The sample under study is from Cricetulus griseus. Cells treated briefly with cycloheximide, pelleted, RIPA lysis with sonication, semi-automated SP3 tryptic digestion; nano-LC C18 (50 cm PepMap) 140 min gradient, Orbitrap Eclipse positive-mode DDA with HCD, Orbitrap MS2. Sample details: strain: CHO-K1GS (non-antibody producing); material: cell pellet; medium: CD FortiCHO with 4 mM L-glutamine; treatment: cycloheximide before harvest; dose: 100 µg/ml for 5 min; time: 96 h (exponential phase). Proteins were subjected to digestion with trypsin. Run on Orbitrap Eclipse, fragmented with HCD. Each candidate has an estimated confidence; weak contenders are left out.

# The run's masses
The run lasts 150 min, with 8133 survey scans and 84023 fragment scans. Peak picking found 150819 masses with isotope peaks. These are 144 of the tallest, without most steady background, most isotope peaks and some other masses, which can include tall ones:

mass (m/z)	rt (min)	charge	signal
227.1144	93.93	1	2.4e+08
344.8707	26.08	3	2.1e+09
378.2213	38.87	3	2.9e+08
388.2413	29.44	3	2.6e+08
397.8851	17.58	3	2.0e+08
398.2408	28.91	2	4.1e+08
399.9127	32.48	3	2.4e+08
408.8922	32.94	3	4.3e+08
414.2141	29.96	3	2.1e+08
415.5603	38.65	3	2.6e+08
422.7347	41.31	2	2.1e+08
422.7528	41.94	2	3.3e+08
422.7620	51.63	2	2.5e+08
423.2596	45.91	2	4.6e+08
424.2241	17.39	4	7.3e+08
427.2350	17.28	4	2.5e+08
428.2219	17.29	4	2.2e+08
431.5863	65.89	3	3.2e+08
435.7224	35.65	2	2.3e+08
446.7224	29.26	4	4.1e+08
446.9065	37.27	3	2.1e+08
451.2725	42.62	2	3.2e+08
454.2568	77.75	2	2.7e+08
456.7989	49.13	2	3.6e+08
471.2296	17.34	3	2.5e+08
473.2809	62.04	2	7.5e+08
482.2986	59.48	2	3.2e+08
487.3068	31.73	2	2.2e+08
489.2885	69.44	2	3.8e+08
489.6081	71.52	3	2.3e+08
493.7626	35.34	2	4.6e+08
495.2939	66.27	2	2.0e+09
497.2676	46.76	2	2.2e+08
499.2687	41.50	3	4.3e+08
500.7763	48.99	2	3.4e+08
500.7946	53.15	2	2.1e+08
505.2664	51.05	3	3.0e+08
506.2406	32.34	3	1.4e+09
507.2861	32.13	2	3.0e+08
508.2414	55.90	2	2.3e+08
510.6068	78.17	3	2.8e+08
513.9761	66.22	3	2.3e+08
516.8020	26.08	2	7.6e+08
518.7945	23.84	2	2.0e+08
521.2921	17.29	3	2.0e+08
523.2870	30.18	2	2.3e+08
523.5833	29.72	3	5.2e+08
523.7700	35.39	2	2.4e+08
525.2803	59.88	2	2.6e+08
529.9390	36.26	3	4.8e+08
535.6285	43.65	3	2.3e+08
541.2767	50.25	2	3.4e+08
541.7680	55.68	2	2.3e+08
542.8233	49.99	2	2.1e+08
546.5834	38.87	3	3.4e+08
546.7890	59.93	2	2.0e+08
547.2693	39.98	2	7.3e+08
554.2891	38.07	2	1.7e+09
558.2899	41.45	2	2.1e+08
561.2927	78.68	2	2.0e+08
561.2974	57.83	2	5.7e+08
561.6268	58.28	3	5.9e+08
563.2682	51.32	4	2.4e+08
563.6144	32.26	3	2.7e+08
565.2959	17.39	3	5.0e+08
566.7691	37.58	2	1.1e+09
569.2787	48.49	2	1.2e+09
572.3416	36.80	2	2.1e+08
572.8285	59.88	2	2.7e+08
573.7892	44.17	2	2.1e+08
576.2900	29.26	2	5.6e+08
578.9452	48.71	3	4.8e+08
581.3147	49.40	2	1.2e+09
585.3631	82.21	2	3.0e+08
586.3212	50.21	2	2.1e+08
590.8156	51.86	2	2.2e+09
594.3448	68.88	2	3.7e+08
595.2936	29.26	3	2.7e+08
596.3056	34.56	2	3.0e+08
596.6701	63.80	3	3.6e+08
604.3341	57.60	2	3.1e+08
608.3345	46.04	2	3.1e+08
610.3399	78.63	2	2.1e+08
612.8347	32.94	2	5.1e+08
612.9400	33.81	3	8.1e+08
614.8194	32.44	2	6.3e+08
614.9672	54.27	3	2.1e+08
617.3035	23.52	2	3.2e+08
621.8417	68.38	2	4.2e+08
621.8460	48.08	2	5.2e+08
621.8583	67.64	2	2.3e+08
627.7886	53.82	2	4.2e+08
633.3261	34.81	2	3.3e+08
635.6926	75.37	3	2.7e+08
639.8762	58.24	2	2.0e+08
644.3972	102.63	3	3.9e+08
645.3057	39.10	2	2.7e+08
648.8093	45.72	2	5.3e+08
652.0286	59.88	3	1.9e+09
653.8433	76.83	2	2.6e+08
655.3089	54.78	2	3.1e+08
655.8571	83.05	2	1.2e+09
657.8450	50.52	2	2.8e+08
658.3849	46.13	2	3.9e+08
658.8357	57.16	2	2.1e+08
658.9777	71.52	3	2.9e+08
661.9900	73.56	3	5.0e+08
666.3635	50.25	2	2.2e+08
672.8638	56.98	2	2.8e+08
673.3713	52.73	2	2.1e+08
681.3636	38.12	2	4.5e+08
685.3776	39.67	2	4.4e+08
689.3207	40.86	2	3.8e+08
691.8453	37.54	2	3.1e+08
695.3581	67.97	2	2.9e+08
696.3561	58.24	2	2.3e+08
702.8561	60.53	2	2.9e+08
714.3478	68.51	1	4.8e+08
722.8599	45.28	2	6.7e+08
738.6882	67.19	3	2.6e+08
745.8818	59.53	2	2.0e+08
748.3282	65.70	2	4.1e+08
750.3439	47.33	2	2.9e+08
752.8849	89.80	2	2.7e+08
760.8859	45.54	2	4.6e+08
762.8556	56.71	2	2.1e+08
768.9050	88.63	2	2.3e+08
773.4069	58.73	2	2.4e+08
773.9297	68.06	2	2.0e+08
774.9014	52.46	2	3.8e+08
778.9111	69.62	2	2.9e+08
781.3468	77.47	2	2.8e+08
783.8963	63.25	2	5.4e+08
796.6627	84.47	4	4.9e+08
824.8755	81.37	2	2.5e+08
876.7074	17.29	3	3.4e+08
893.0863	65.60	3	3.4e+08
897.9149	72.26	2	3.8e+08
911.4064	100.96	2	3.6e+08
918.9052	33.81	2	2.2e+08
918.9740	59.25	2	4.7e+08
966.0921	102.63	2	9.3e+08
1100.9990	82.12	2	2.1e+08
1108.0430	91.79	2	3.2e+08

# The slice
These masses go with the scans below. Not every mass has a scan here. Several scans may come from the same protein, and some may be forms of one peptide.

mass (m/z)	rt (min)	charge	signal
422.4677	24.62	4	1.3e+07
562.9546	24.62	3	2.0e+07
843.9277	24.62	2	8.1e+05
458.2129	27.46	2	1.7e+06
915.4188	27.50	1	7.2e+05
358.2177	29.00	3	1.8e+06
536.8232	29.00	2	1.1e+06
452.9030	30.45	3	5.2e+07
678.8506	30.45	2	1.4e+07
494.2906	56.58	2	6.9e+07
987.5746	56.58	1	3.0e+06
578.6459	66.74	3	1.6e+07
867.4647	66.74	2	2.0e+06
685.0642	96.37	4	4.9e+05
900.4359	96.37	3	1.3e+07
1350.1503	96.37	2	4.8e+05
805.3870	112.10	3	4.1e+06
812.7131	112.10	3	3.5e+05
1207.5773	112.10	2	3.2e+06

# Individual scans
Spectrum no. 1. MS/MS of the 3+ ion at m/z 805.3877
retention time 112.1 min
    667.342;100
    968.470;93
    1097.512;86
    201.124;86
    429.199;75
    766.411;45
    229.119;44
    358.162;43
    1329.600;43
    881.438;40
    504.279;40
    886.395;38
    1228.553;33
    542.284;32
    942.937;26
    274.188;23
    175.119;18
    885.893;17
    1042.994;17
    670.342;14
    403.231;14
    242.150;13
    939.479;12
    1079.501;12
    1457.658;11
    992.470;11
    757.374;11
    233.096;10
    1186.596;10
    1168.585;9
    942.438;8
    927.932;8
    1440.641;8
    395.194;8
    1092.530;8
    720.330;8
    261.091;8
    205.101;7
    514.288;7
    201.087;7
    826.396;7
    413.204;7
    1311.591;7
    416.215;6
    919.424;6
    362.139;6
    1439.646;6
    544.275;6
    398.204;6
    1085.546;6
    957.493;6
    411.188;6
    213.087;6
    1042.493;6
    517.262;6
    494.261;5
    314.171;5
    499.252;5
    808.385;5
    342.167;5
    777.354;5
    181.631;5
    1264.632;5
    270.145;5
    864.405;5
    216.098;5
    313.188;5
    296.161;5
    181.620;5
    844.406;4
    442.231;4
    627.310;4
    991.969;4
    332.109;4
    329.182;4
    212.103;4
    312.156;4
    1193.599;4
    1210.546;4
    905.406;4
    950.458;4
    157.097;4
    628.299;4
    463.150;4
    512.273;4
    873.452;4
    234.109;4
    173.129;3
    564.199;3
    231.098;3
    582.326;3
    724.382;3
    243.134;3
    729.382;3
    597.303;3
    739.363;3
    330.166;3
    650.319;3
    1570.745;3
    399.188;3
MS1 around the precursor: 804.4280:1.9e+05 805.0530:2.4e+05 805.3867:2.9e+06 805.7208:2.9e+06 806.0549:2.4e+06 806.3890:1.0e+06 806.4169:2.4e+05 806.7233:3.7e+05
Matched peaks:
y(1) +R	175.119
y(2) +V	274.188
y(3) +E	403.231
y(4) +T	504.279
y(5) +Y	667.342
y(6) +V	766.411
y(7) +D	881.438
y(8) +S	968.470
y(9) +E	1097.512
y(10) +M	1228.553
y(11) +T	1329.600
y(12) +Q	1457.658
y(13) +L	1570.745
b(2) +DI	229.119
b(3) +E	358.162
b(4) +A	429.199
b(5) +L	542.284
b(6) +Q	670.342
b(7) +S	757.374
b(8) +S	844.406
b(9) +L	957.493
b(10) +Q	1085.546
b(11) +T	1186.596
y(5)-NH3	650.319
y(7)-NH3	864.405
y(8)-H2O	950.458
y(9)-H2O	1079.501
y(10)-H2O	1210.546
y(11)-H2O	1311.591
y(12)-H2O	1439.646
y(12)-NH3	1440.641
y(12)-H2O²⁺	720.330
y(16)-H2O²⁺	927.932
b(4)-H2O	411.188
b(7)-H2O	739.363
b(8)-H2O	826.396
b(9)-H2O	939.479
b(11)-H2O	1168.585
a(2)	201.124
a(3)	330.166
a(5)	514.288
a(7)	729.382
EA internal	201.087
TM-CO internal	205.101
TE-H2O internal	213.087
QS internal	216.098
TE internal	231.098
TM internal	233.096
LQ internal	242.150
IE internal	243.134
ME internal	261.091
IEA-H2O internal	296.161
ALQ internal	313.188
IEA internal	314.171
LQS internal	329.182
ESD internal	332.109
TME internal	362.139
LQSS internal	416.215
EALQ internal	442.231
MESD internal	463.150
Interpretation: DIEALQSSLQTMESDVYTEVR, confident, 99%
Source protein: Cytoskeleton-associated protein 4 isoform X2 (Ckap4, A0A9J7F639)

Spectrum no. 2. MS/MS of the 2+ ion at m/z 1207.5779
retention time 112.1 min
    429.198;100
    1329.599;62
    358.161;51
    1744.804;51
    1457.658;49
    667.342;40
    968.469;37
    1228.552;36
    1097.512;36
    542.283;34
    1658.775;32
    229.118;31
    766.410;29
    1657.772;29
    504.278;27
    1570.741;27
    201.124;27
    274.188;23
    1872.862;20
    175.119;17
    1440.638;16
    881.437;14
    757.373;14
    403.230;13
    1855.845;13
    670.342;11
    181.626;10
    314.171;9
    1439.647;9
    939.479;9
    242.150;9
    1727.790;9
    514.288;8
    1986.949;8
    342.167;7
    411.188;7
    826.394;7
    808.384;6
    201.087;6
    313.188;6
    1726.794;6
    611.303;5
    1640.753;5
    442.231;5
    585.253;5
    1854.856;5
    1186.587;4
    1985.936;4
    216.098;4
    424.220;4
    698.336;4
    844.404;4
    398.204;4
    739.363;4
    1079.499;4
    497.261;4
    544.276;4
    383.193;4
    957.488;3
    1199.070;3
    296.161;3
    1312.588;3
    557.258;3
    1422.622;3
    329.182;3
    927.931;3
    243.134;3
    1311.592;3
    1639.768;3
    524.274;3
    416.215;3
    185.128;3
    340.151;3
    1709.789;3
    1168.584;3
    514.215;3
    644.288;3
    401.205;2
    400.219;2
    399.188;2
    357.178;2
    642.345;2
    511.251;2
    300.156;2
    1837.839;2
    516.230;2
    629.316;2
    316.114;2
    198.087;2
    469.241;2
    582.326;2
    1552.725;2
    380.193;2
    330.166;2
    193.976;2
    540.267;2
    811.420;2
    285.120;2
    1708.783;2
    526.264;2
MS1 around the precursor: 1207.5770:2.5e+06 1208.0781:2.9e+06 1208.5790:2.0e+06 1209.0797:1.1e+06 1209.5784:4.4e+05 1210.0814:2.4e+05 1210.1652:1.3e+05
The same neutral mass as scan 1, in a different charge state and at about the same time. Recurring here: that scan's y(6), y(7), y(8), y(9), y(10), y(11), y(12) and y(13).
Matched peaks:
y(1) +R	175.119
y(2) +V	274.188
y(3) +E	403.230
y(4) +T	504.278
y(5) +Y	667.342
y(6) +V	766.410
y(7) +D	881.437
y(8) +S	968.469
y(9) +E	1097.512
y(10) +M	1228.552
y(11) +T	1329.599
y(12) +Q	1457.658
y(13) +L	1570.741
y(14) +S	1657.772
y(15) +S	1744.804
y(16) +Q	1872.862
y(17) +L	1985.936
b(2) +DI	229.118
b(3) +E	358.161
b(4) +A	429.198
b(5) +L	542.283
b(6) +Q	670.342
b(7) +S	757.373
b(8) +S	844.404
b(9) +L	957.488
b(11) +QT	1186.587
y(9)-H2O	1079.499
y(11)-H2O	1311.592
y(12)-H2O	1439.647
y(12)-NH3	1440.638
y(13)-H2O	1552.725
y(14)-H2O	1639.768
y(14)-NH3	1640.753
y(15)-H2O	1726.794
y(15)-NH3	1727.790
y(16)-H2O	1854.856
y(16)-NH3	1855.845
y(16)-H2O²⁺	927.931
b(3)-H2O	340.151
b(4)-H2O	411.188
b(5)-H2O	524.274
b(7)-H2O	739.363
b(8)-H2O	826.394
b(9)-H2O	939.479
b(11)-H2O	1168.584
a(2)	201.124
a(3)	330.166
a(4)	401.205
a(5)	514.288
a(6)	642.345
parent-NH3²⁺	1199.070
AL internal	185.128
QS-H2O internal	198.087
EA internal	201.087
QS internal	216.098
LQ internal	242.150
IE internal	243.134
IEA-H2O internal	296.161
ALQ internal	313.188
IEA internal	314.171
LQS internal	329.182
ALQS internal	400.219
LQSS internal	416.215
EALQ internal	442.231
y(11)-H2O 13C	1312.588
y(14) 13C	1658.775
y(17) 13C	1986.949
Interpretation: DIEALQSSLQTMESDVYTEVR, confident, 99%
Source protein: Cytoskeleton-associated protein 4 isoform X2 (Ckap4, A0A9J7F639)

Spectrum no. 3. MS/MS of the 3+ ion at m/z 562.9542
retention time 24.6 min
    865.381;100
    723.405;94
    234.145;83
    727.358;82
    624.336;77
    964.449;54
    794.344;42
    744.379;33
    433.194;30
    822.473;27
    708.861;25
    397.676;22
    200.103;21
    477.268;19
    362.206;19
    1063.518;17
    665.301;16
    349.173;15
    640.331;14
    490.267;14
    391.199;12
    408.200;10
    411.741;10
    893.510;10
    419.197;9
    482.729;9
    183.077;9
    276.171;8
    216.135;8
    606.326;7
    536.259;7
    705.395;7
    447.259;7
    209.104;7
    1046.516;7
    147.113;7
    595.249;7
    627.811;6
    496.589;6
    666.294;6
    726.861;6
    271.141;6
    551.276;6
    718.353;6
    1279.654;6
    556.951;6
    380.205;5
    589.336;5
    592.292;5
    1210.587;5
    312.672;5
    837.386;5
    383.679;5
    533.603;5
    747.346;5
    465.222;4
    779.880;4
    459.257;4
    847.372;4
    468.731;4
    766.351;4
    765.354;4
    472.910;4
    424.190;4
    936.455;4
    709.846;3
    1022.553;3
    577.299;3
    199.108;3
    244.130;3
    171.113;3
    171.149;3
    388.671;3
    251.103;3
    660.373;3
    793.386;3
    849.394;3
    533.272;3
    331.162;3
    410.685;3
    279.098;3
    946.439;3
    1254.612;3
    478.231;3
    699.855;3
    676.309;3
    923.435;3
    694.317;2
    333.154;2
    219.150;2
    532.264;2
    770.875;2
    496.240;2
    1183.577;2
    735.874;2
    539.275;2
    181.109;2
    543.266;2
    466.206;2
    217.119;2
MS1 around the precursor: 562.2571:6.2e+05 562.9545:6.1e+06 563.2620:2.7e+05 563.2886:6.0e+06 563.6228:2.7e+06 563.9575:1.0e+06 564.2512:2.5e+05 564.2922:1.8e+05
Matched peaks:
y(1) +K	147.113
y(2) +S	234.145
y(3) +D	349.173
y(4) +K	477.268
y(5) +F	624.336
y(5)²⁺	312.672
y(6) +V	723.405
y(6)²⁺	362.206
y(7) +V	822.473
y(7)²⁺	411.741
y(8) +A	893.510
y(8)²⁺	447.259
y(9) +E	1022.553
y(12) +GAE	1279.654
y(12)²⁺	640.331
y(13)²⁺ +H	708.861
y(13)³⁺	472.910
y(14)²⁺ +A	744.379
y(14)³⁺	496.589
y(15)³⁺ +Q	539.275
b(2) +AQ	200.103
b(3) +A	271.141
b(4) +H	408.200
b(5) +G	465.222
b(6) +A	536.259
b(7) +E	665.301
b(7)²⁺	333.154
b(8) +E	794.344
b(8)²⁺	397.676
b(9) +A	865.381
b(9)²⁺	433.194
b(10) +V	964.449
b(10)²⁺	482.729
b(11) +V	1063.518
b(11)²⁺	532.264
b(12) +F	1210.587
b(14)²⁺ +KD	727.358
b(15)²⁺ +S	770.875
y(2)-H2O	216.135
y(2)-NH3	217.119
y(3)-H2O	331.162
y(4)-H2O	459.257
y(5)-H2O	606.326
y(6)-H2O	705.395
y(13)-H2O²⁺	699.855
b(2)-NH3	183.077
b(8)-H2O²⁺	388.671
b(9)-H2O	847.372
b(9)-H2O²⁺	424.190
b(10)-H2O	946.439
b(14)-H2O²⁺	718.353
a(4)	380.205
a(8)	766.351
a(9)	837.386
a(10)	936.455
parent-H2O³⁺	556.951
AV internal	171.113
AH-CO internal	181.109
AH internal	209.104
KD internal	244.130
FK internal	276.171
FKD internal	391.199
FKDS internal	478.231
VFKD internal	490.267
Interpretation: AQAHGAEEAVVFKDSK, confident, 99%
Source protein: Cytoskeleton-associated protein 4 isoform X2 (Ckap4, A0A9J7F639)

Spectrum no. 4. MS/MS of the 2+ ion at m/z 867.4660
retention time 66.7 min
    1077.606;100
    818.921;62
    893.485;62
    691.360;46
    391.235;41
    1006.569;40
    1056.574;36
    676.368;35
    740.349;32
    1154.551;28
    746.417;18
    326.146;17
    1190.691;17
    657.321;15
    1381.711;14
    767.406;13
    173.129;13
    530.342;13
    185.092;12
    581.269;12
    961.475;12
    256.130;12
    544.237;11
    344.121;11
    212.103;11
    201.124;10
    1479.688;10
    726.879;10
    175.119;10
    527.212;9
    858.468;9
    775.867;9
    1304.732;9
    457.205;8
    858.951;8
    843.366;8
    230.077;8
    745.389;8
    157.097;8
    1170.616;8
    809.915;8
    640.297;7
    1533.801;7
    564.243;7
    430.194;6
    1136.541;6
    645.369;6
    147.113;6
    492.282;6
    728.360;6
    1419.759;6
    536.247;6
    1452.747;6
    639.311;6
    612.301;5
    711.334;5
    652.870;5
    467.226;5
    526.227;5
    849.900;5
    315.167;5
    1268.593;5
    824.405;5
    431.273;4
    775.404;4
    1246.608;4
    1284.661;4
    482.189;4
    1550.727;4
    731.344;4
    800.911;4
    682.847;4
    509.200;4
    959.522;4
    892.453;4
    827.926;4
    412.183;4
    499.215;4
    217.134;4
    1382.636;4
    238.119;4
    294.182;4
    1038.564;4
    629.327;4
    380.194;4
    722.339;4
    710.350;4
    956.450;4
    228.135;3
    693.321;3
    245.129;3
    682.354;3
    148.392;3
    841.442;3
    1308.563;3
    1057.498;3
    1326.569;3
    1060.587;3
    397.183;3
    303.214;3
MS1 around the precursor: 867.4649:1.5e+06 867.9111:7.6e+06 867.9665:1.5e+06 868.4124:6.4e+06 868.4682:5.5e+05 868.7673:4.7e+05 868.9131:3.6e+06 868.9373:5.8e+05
Matched peaks:
y(1) +R	175.119
y(2) +K	303.214
y(3) +Q	431.273
y(4) +V	530.342
y(5) +D	645.369
y(6) +T	746.417
y(7) +F	893.485
y(8) +I	1006.569
y(9) +A	1077.606
y(10) +I	1190.691
y(11) +N	1304.732
y(11)²⁺	652.870
y(12) +D	1419.759
y(13) +N	1533.801
y(13)²⁺	767.406
b(2) +SI	201.124
b(3) +N	315.167
b(4) +D	430.194
b(5) +N	544.237
b(6) +I	657.321
b(7) +A	728.360
b(8) +I	841.442
y(9)-NH3	1060.587
b(4)-H2O	412.183
b(5)-H2O	526.227
b(5)-NH3	527.212
b(6)-H2O	639.311
b(6)-NH3	640.297
b(7)-H2O	710.350
b(7)-NH3	711.334
a(2)	173.129
a(6)	629.327
parent-NH3²⁺	858.951
IN internal	228.135
ND internal	230.077
NDN internal	344.121
INDN internal	457.205
Interpretation: SINDNIAIFTDVQKR, confident, 99%
Source protein: Cytoskeleton-associated protein 4 isoform X2 (Ckap4, A0A9J7F639)

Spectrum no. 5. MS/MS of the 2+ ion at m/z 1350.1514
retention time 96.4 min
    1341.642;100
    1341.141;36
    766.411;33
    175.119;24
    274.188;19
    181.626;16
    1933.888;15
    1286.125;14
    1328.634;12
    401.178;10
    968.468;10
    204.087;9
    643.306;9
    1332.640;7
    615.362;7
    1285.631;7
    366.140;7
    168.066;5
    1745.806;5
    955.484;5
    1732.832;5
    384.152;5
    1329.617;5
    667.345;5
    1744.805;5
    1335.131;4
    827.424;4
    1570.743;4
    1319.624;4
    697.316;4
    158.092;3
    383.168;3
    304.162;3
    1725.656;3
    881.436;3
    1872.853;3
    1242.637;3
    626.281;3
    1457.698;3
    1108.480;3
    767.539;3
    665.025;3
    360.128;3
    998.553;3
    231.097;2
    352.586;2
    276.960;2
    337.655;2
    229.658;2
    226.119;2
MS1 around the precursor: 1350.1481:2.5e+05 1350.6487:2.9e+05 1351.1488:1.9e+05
Relative to scan 1, the neutral mass is about 285.15 Da heavier. Shared peaks include that scan's y(1), y(2), y(5), y(6), y(7), y(8) and y(13). Shifted by that mass: that scan's b(3) to 643.306 (b(5) here), b(5) to 827.424 (b(7) here), b(6) to 955.484 (b(8) here), b(9) to 1242.637 (b(11) here).
Matched peaks:
y(1) +R	175.119
y(2) +V	274.188
y(5) +YTE	667.345
y(6) +V	766.411
y(7) +D	881.436
y(8) +S	968.468
y(13)	1570.743
y(15) +SS	1744.805
y(16) +Q	1872.853
y(22)²⁺	1285.631
b(3) +ERD	401.178
b(5) +IE	643.306
b(7) +AL	827.424
b(8) +Q	955.484
b(11) +SSL	1242.637
b(17)	1933.888
y(1)-NH3	158.092
b(3)-H2O	383.168
b(3)-NH3	384.152
b(5)-NH3	626.281
b(6)-NH3	697.316
parent-H2O²⁺	1341.141
parent-NH3²⁺	1341.642
TE internal	231.097
y(22)²⁺ 13C	1286.125
y(15) 13C	1745.806
Interpretation: ERDIEALQSSLQTMESDVYTEVR, confident, 99%
Source protein: Cytoskeleton-associated protein 4 isoform X2 (Ckap4, A0A9J7F639)

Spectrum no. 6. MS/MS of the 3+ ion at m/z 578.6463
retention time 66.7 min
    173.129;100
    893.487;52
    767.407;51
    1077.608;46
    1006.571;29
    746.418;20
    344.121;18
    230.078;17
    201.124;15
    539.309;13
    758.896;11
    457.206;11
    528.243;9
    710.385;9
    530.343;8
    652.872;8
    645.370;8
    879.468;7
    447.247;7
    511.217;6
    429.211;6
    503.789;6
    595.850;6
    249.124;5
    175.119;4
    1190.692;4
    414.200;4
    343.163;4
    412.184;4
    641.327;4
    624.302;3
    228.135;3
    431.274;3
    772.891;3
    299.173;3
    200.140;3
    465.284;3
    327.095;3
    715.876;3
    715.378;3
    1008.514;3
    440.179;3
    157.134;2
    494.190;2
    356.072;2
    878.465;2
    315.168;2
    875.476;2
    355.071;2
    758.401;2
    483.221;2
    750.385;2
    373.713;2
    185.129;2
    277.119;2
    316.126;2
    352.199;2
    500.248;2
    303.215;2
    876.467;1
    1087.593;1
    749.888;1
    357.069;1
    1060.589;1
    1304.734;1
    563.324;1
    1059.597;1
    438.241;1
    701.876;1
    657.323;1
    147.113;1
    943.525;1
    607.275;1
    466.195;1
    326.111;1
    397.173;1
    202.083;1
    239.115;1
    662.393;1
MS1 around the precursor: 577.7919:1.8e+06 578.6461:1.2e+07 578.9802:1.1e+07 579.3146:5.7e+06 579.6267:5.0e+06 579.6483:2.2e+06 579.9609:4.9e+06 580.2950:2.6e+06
The same neutral mass as scan 4, at another charge and at about the same time. Recurring here: that scan's y(6), y(7), y(8), y(9), y(10), y(11), y(11)²⁺ and y(13)²⁺.
Matched peaks:
y(1) +R	175.119
y(2) +K	303.215
y(3) +Q	431.274
y(4) +V	530.343
y(5) +D	645.370
y(6) +T	746.418
y(6)²⁺	373.713
y(7) +F	893.487
y(7)²⁺	447.247
y(8) +I	1006.571
y(8)²⁺	503.789
y(9) +A	1077.608
y(9)²⁺	539.309
y(10) +I	1190.692
y(10)²⁺	595.850
y(11) +N	1304.734
y(11)²⁺	652.872
y(12)²⁺ +D	710.385
y(13)²⁺ +N	767.407
b(2) +SI	201.124
b(3) +N	315.168
b(6) +DNI	657.323
y(7)-H2O	875.476
y(7)-NH3	876.467
y(7)-H2O²⁺	438.241
y(9)-H2O	1059.597
y(9)-NH3	1060.589
y(12)-NH3²⁺	701.876
y(13)-H2O²⁺	758.401
y(13)-NH3²⁺	758.896
b(4)-H2O	412.184
a(2)	173.129
IA-CO internal	157.134
IA internal	185.129
IN-CO internal	200.140
ND-CO internal	202.083
IN internal	228.135
ND internal	230.078
FT internal	249.124
NIA internal	299.173
IND internal	343.163
NDN internal	344.121
DNIA internal	414.200
INDN internal	457.206
Interpretation: SINDNIAIFTDVQKR, confident, 99%
Source protein: Cytoskeleton-associated protein 4 isoform X2 (Ckap4, A0A9J7F639)

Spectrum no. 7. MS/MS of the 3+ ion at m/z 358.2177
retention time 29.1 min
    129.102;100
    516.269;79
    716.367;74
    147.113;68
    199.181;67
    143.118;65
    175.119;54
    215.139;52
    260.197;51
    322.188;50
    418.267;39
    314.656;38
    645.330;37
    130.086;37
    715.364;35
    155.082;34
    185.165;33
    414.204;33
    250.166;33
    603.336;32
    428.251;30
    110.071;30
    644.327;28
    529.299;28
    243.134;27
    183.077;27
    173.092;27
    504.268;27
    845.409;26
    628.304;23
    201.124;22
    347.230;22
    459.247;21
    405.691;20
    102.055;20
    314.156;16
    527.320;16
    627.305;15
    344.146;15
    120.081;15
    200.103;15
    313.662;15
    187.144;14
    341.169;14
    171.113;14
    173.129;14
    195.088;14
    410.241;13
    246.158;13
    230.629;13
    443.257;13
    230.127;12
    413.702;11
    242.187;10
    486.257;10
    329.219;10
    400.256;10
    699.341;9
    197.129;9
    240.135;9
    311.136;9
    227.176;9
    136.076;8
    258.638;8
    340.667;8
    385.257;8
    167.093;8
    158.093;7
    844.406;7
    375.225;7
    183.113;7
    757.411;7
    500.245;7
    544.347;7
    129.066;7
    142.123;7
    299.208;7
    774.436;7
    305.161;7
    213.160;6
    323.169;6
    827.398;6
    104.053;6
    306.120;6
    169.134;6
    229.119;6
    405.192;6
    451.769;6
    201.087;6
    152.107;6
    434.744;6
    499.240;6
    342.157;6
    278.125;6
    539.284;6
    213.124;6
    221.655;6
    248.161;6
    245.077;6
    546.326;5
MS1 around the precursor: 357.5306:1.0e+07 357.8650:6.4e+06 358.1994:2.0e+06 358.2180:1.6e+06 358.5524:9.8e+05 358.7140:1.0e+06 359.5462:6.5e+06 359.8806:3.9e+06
Matched peaks:
y(1) +K	147.113
y(2) +L	260.197
y(3) +S	347.230
y(4) +A	418.267
y(5) +Q	546.326
y(7) +EV	774.436
y(8)²⁺ +K	451.769
b(2) +GL	171.113
b(3) +K	299.208
b(4) +E	428.251
b(5) +V	527.320
y(1)-H2O	129.102
y(1)-NH3	130.086
y(2)-H2O	242.187
y(3)-H2O	329.219
y(4)-H2O	400.256
y(4)-NH3²⁺	201.124
y(5)-NH3	529.299
y(7)-NH3	757.411
y(8)-NH3²⁺	443.257
b(4)-H2O	410.241
a(2)	143.118
E immonium	102.055
Interpretation: GLKEVQASLK, confident, 99%
Source protein: Cytoskeleton-associated protein 4 isoform X2 (Ckap4, A0A9J7F639)

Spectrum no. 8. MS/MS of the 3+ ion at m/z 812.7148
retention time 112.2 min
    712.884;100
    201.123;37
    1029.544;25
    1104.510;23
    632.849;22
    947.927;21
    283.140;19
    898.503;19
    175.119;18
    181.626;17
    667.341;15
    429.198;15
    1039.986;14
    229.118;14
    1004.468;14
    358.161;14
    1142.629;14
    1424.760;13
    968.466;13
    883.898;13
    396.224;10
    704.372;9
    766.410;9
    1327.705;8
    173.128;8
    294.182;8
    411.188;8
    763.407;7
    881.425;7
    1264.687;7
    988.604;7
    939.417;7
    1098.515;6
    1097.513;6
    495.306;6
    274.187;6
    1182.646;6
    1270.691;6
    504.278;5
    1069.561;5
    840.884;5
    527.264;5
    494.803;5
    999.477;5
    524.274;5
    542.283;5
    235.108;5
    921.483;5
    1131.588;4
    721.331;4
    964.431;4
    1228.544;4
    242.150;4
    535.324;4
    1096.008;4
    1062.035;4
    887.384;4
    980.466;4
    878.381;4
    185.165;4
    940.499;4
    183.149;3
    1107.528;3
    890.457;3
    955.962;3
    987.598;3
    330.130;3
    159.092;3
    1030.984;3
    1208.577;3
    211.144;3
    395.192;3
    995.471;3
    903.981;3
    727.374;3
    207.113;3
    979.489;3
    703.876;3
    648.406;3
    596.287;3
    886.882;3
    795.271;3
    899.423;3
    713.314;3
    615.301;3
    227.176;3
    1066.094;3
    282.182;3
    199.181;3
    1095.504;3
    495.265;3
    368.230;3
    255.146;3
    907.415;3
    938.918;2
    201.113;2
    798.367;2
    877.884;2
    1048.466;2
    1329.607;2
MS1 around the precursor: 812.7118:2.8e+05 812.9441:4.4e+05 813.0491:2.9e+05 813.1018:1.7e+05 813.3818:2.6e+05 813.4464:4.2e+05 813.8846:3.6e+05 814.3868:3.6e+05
Matched peaks: none
Interpretation: none found

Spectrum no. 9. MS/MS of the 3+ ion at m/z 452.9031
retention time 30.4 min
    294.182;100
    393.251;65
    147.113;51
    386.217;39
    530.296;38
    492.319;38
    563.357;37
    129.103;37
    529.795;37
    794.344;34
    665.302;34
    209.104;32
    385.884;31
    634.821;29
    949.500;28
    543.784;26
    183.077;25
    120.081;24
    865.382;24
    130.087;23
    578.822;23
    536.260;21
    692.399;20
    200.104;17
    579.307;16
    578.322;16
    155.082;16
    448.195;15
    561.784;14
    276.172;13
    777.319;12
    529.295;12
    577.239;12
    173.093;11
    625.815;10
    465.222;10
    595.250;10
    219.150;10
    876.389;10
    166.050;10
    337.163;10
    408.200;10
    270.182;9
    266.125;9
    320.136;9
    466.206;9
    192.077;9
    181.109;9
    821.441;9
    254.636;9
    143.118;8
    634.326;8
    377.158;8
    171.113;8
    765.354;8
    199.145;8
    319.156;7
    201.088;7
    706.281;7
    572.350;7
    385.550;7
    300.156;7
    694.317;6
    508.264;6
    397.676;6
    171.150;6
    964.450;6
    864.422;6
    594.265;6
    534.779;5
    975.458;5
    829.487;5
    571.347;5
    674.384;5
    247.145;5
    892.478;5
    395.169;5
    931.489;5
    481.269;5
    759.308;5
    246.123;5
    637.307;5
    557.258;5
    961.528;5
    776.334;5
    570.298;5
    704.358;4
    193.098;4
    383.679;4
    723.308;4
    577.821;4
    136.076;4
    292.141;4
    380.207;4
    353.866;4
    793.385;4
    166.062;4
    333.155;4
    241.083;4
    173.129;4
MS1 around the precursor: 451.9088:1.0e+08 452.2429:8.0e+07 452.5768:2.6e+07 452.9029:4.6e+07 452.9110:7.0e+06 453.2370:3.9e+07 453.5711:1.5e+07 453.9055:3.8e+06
Relative to scan 3, this peptide measures about 330.15 Da lighter. Recurring here: that scan's b(6), b(7), b(7)²⁺, b(8), b(8)²⁺, b(9), b(10) and y(1). Shifted by that mass: that scan's y(5) to 294.182 (y(2) here), y(6) to 393.251 (y(3) here), y(7) to 492.319 (y(4) here), y(8) to 563.357 (y(5) here), y(9) to 692.399 (y(6) here).
Matched peaks:
y(1) +K	147.113
y(2) +F	294.182
y(3) +V	393.251
y(4) +V	492.319
y(5) +A	563.357
y(6) +E	692.399
y(7) +E	821.441
y(8) +A	892.478
y(9) +G	949.500
y(10)²⁺ +H	543.784
y(11)²⁺ +A	579.307
b(2) +AQ	200.104
b(4) +AH	408.200
b(5) +G	465.222
b(6) +A	536.260
b(7) +E	665.302
b(7)²⁺	333.155
b(8) +E	794.344
b(8)²⁺	397.676
b(9) +A	865.382
b(10) +V	964.450
y(1)-H2O	129.103
y(1)-NH3	130.087
y(2)-H2O	276.172
y(6)-H2O	674.384
y(9)-H2O	931.489
y(10)-H2O²⁺	534.779
y(11)-H2O²⁺	570.298
y(12)-H2O²⁺	634.326
y(12)-NH3²⁺	634.821
b(2)-NH3	183.077
b(5)-NH3	448.195
b(8)-H2O	776.334
b(8)-NH3	777.319
a(4)	380.207
a(6)	508.264
a(7)	637.307
AV-CO internal	143.118
AV internal	171.113
VV-CO internal	171.150
AE-CO internal	173.093
AH-CO internal	181.109
VV internal	199.145
AE internal	201.088
AH internal	209.104
VF-CO internal	219.150
VF internal	247.145
AHG internal	266.125
AVV internal	270.182
EAV internal	300.156
QAH internal	337.163
HGAE internal	395.169
F immonium	120.081
Interpretation: AQAHGAEEAVVFK, confident, 99%
Source protein: Cytoskeleton-associated protein 4 isoform X2 (Ckap4, A0A9J7F639)

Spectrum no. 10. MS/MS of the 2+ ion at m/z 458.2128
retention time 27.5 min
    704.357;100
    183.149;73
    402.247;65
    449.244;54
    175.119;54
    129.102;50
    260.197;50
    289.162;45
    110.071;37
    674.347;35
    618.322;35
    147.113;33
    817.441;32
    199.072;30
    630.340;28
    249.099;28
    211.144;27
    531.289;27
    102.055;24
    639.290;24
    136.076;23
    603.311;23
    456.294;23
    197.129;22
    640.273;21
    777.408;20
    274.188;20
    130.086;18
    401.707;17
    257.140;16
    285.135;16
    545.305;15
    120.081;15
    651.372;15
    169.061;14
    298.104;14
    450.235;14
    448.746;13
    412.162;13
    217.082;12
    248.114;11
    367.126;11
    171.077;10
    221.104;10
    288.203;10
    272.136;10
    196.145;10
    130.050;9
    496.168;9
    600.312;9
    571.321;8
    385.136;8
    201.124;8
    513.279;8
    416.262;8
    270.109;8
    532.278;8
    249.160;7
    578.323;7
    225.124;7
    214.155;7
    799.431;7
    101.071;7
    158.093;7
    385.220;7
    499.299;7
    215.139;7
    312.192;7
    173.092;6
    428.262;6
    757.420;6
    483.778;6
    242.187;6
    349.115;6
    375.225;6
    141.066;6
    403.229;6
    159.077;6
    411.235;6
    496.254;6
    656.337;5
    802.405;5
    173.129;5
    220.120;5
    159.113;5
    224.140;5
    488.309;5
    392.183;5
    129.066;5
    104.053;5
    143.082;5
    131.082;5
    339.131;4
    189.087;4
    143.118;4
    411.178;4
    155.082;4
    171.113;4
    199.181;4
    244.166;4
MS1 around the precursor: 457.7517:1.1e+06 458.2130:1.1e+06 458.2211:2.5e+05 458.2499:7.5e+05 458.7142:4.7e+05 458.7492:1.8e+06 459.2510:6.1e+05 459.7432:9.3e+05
Matched peaks:
y(1) +R	175.119
y(2) +N	289.162
y(3) +I	402.247
y(4) +E	531.289
y(5) +S	618.322
b(2) +(pyro)-QG	169.061
b(3) +E	298.104
b(4) +S	385.136
y(1)-NH3	158.093
y(2)-NH3	272.136
y(3)-NH3	385.220
y(4)-H2O	513.279
y(4)-H2O²⁺	257.140
y(5)-H2O	600.312
b(4)-H2O	367.126
b(5)-H2O	496.168
a(2)	141.066
a(3)	270.109
Q immonium	101.071
E immonium	102.055
Interpretation: (pyro)-QGESEINR, confident, 99%
Source protein: Cytoskeleton-associated protein 4 isoform X2 (Ckap4, A0A9J7F639)
Looks chimeric with: HFMAPGVR/2 at m/z 457.74, with y(2) 274.188, b(2) 285.135, y(4) 428.262, y(5) 499.299, y(6) 630.340, y(7) 777.408

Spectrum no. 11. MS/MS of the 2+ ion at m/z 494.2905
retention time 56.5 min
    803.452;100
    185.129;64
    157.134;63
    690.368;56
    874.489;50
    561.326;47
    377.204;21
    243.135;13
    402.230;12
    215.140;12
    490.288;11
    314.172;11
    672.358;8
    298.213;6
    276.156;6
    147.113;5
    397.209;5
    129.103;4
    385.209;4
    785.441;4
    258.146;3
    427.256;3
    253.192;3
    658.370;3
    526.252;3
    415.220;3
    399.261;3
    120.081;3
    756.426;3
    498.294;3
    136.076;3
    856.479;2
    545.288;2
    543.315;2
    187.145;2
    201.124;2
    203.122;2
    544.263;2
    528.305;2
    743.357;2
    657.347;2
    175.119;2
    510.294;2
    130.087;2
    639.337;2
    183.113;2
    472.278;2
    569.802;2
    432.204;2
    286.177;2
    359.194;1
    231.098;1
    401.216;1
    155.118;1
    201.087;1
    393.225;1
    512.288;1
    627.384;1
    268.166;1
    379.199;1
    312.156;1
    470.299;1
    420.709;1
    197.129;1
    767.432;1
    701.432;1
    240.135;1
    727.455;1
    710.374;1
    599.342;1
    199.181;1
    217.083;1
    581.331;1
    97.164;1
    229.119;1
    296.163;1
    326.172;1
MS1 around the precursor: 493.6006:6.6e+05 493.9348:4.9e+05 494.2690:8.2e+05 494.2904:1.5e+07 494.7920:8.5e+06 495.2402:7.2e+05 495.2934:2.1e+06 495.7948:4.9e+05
Matched peaks:
y(1) +K	147.113
y(2) +E	276.156
y(3) +T	377.204
y(4) +L	490.288
y(5) +A	561.326
y(6) +E	690.368
y(7) +L	803.452
y(7)²⁺	402.230
y(8) +A	874.489
b(2) +LA	185.129
b(3) +L	298.213
b(4) +E	427.256
b(5) +A	498.294
y(1)-H2O	129.103
y(1)-NH3	130.087
y(2)-H2O	258.146
y(3)-H2O	359.194
y(4)-H2O	472.278
y(5)-H2O	543.315
y(6)-H2O	672.358
y(7)-H2O	785.441
y(7)-H2O²⁺	393.225
y(8)-H2O	856.479
a(2)	157.134
a(4)	399.261
a(5)	470.299
LT-CO internal	187.145
LT-H2O internal	197.129
EA internal	201.087
LT internal	215.140
TE internal	231.098
LE internal	243.135
ALT-H2O internal	268.166
ALT internal	286.177
ALE-H2O internal	296.163
ALE internal	314.172
ALEA internal	385.209
EALT internal	415.220
Interpretation: LALEALTEK, confident, 99%
Source protein: Cytoskeleton-associated protein 4 isoform X2 (Ckap4, A0A9J7F639)

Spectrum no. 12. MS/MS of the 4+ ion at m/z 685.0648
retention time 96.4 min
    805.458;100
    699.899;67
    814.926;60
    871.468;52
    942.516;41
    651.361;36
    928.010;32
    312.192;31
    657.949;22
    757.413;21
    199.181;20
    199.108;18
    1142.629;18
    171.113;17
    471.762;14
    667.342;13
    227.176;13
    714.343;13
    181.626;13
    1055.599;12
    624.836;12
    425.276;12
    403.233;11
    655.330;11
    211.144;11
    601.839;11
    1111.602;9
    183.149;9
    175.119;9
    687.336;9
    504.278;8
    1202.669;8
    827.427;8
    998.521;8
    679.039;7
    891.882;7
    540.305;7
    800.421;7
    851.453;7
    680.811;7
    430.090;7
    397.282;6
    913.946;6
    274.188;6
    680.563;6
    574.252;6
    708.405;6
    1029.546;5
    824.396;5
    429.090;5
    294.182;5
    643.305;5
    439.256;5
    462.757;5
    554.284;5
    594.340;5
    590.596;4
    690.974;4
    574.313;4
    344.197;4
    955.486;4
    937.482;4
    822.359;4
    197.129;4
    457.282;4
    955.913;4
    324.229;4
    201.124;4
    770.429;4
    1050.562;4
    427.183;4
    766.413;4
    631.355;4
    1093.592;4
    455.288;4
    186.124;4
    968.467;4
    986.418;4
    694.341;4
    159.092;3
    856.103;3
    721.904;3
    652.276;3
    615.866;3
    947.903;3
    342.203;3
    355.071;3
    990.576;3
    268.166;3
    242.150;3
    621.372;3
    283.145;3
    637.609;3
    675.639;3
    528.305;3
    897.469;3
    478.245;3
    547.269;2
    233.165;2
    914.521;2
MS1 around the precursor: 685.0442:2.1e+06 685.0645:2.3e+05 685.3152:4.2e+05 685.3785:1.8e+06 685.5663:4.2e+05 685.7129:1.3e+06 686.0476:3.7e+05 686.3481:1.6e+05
Matched peaks:
y(1) +R	175.119
y(2) +V	274.188
y(3) +E	403.233
y(4) +T	504.278
y(5) +Y	667.342
y(6) +V	766.413
y(8) +SD	968.467
y(15)²⁺	891.882
y(16)²⁺ +Q	955.913
b(5)	643.305
b(6) +A	714.343
b(7) +L	827.427
b(8) +Q	955.486
b(8)²⁺	478.245
b(17)²⁺	986.418
b(8)-H2O	937.482
parent-H2O⁴⁺	680.563
parent-NH3⁴⁺	680.811
Interpretation: ERDIEALQSSLQTMESDVYTEVR plus a calcium ion in place of two protons (+37.947 Da), site not determined, tentative, 40%
Source protein: Cytoskeleton-associated protein 4 isoform X2 (Ckap4, A0A9J7F639), if the peptide is right

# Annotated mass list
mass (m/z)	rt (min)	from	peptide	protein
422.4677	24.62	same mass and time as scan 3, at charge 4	AQAHGAEEAVVFKDSK	Ckap4
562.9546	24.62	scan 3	AQAHGAEEAVVFKDSK	Ckap4
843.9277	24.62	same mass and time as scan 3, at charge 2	AQAHGAEEAVVFKDSK	Ckap4
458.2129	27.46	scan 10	(pyro)-QGESEINR	Ckap4
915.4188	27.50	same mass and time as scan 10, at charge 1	(pyro)-QGESEINR	Ckap4
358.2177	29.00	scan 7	GLKEVQASLK	Ckap4
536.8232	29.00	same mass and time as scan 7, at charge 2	GLKEVQASLK	Ckap4
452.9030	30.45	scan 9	AQAHGAEEAVVFK	Ckap4
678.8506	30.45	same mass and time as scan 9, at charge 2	AQAHGAEEAVVFK	Ckap4
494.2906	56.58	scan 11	LALEALTEK	Ckap4
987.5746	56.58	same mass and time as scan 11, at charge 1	LALEALTEK	Ckap4
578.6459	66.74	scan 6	SINDNIAIFTDVQKR	Ckap4
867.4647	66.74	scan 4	SINDNIAIFTDVQKR	Ckap4
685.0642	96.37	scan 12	ERDIEALQSSLQTMESDVYTEVR with a calcium ion in place of two protons (+37.947 Da) (unlocalised) (only a guess)	Ckap4, if the peptide is right
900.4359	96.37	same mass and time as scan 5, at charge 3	ERDIEALQSSLQTMESDVYTEVR	Ckap4
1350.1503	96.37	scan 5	ERDIEALQSSLQTMESDVYTEVR	Ckap4
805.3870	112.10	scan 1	DIEALQSSLQTMESDVYTEVR	Ckap4
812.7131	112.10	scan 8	not assigned	-
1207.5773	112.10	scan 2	DIEALQSSLQTMESDVYTEVR	Ckap4

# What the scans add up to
- Scans 1, 2, 3, 4, 5, 6, 7, 9, 10 and 11: 8 peptides of Cytoskeleton-associated protein 4 isoform X2 (Ckap4, A0A9J7F639). These scans cover residues 171-178, 226-240, 272-281, 284-306, 327-335 and 362-377 of its 573 residues. Scan 12 may belong here too.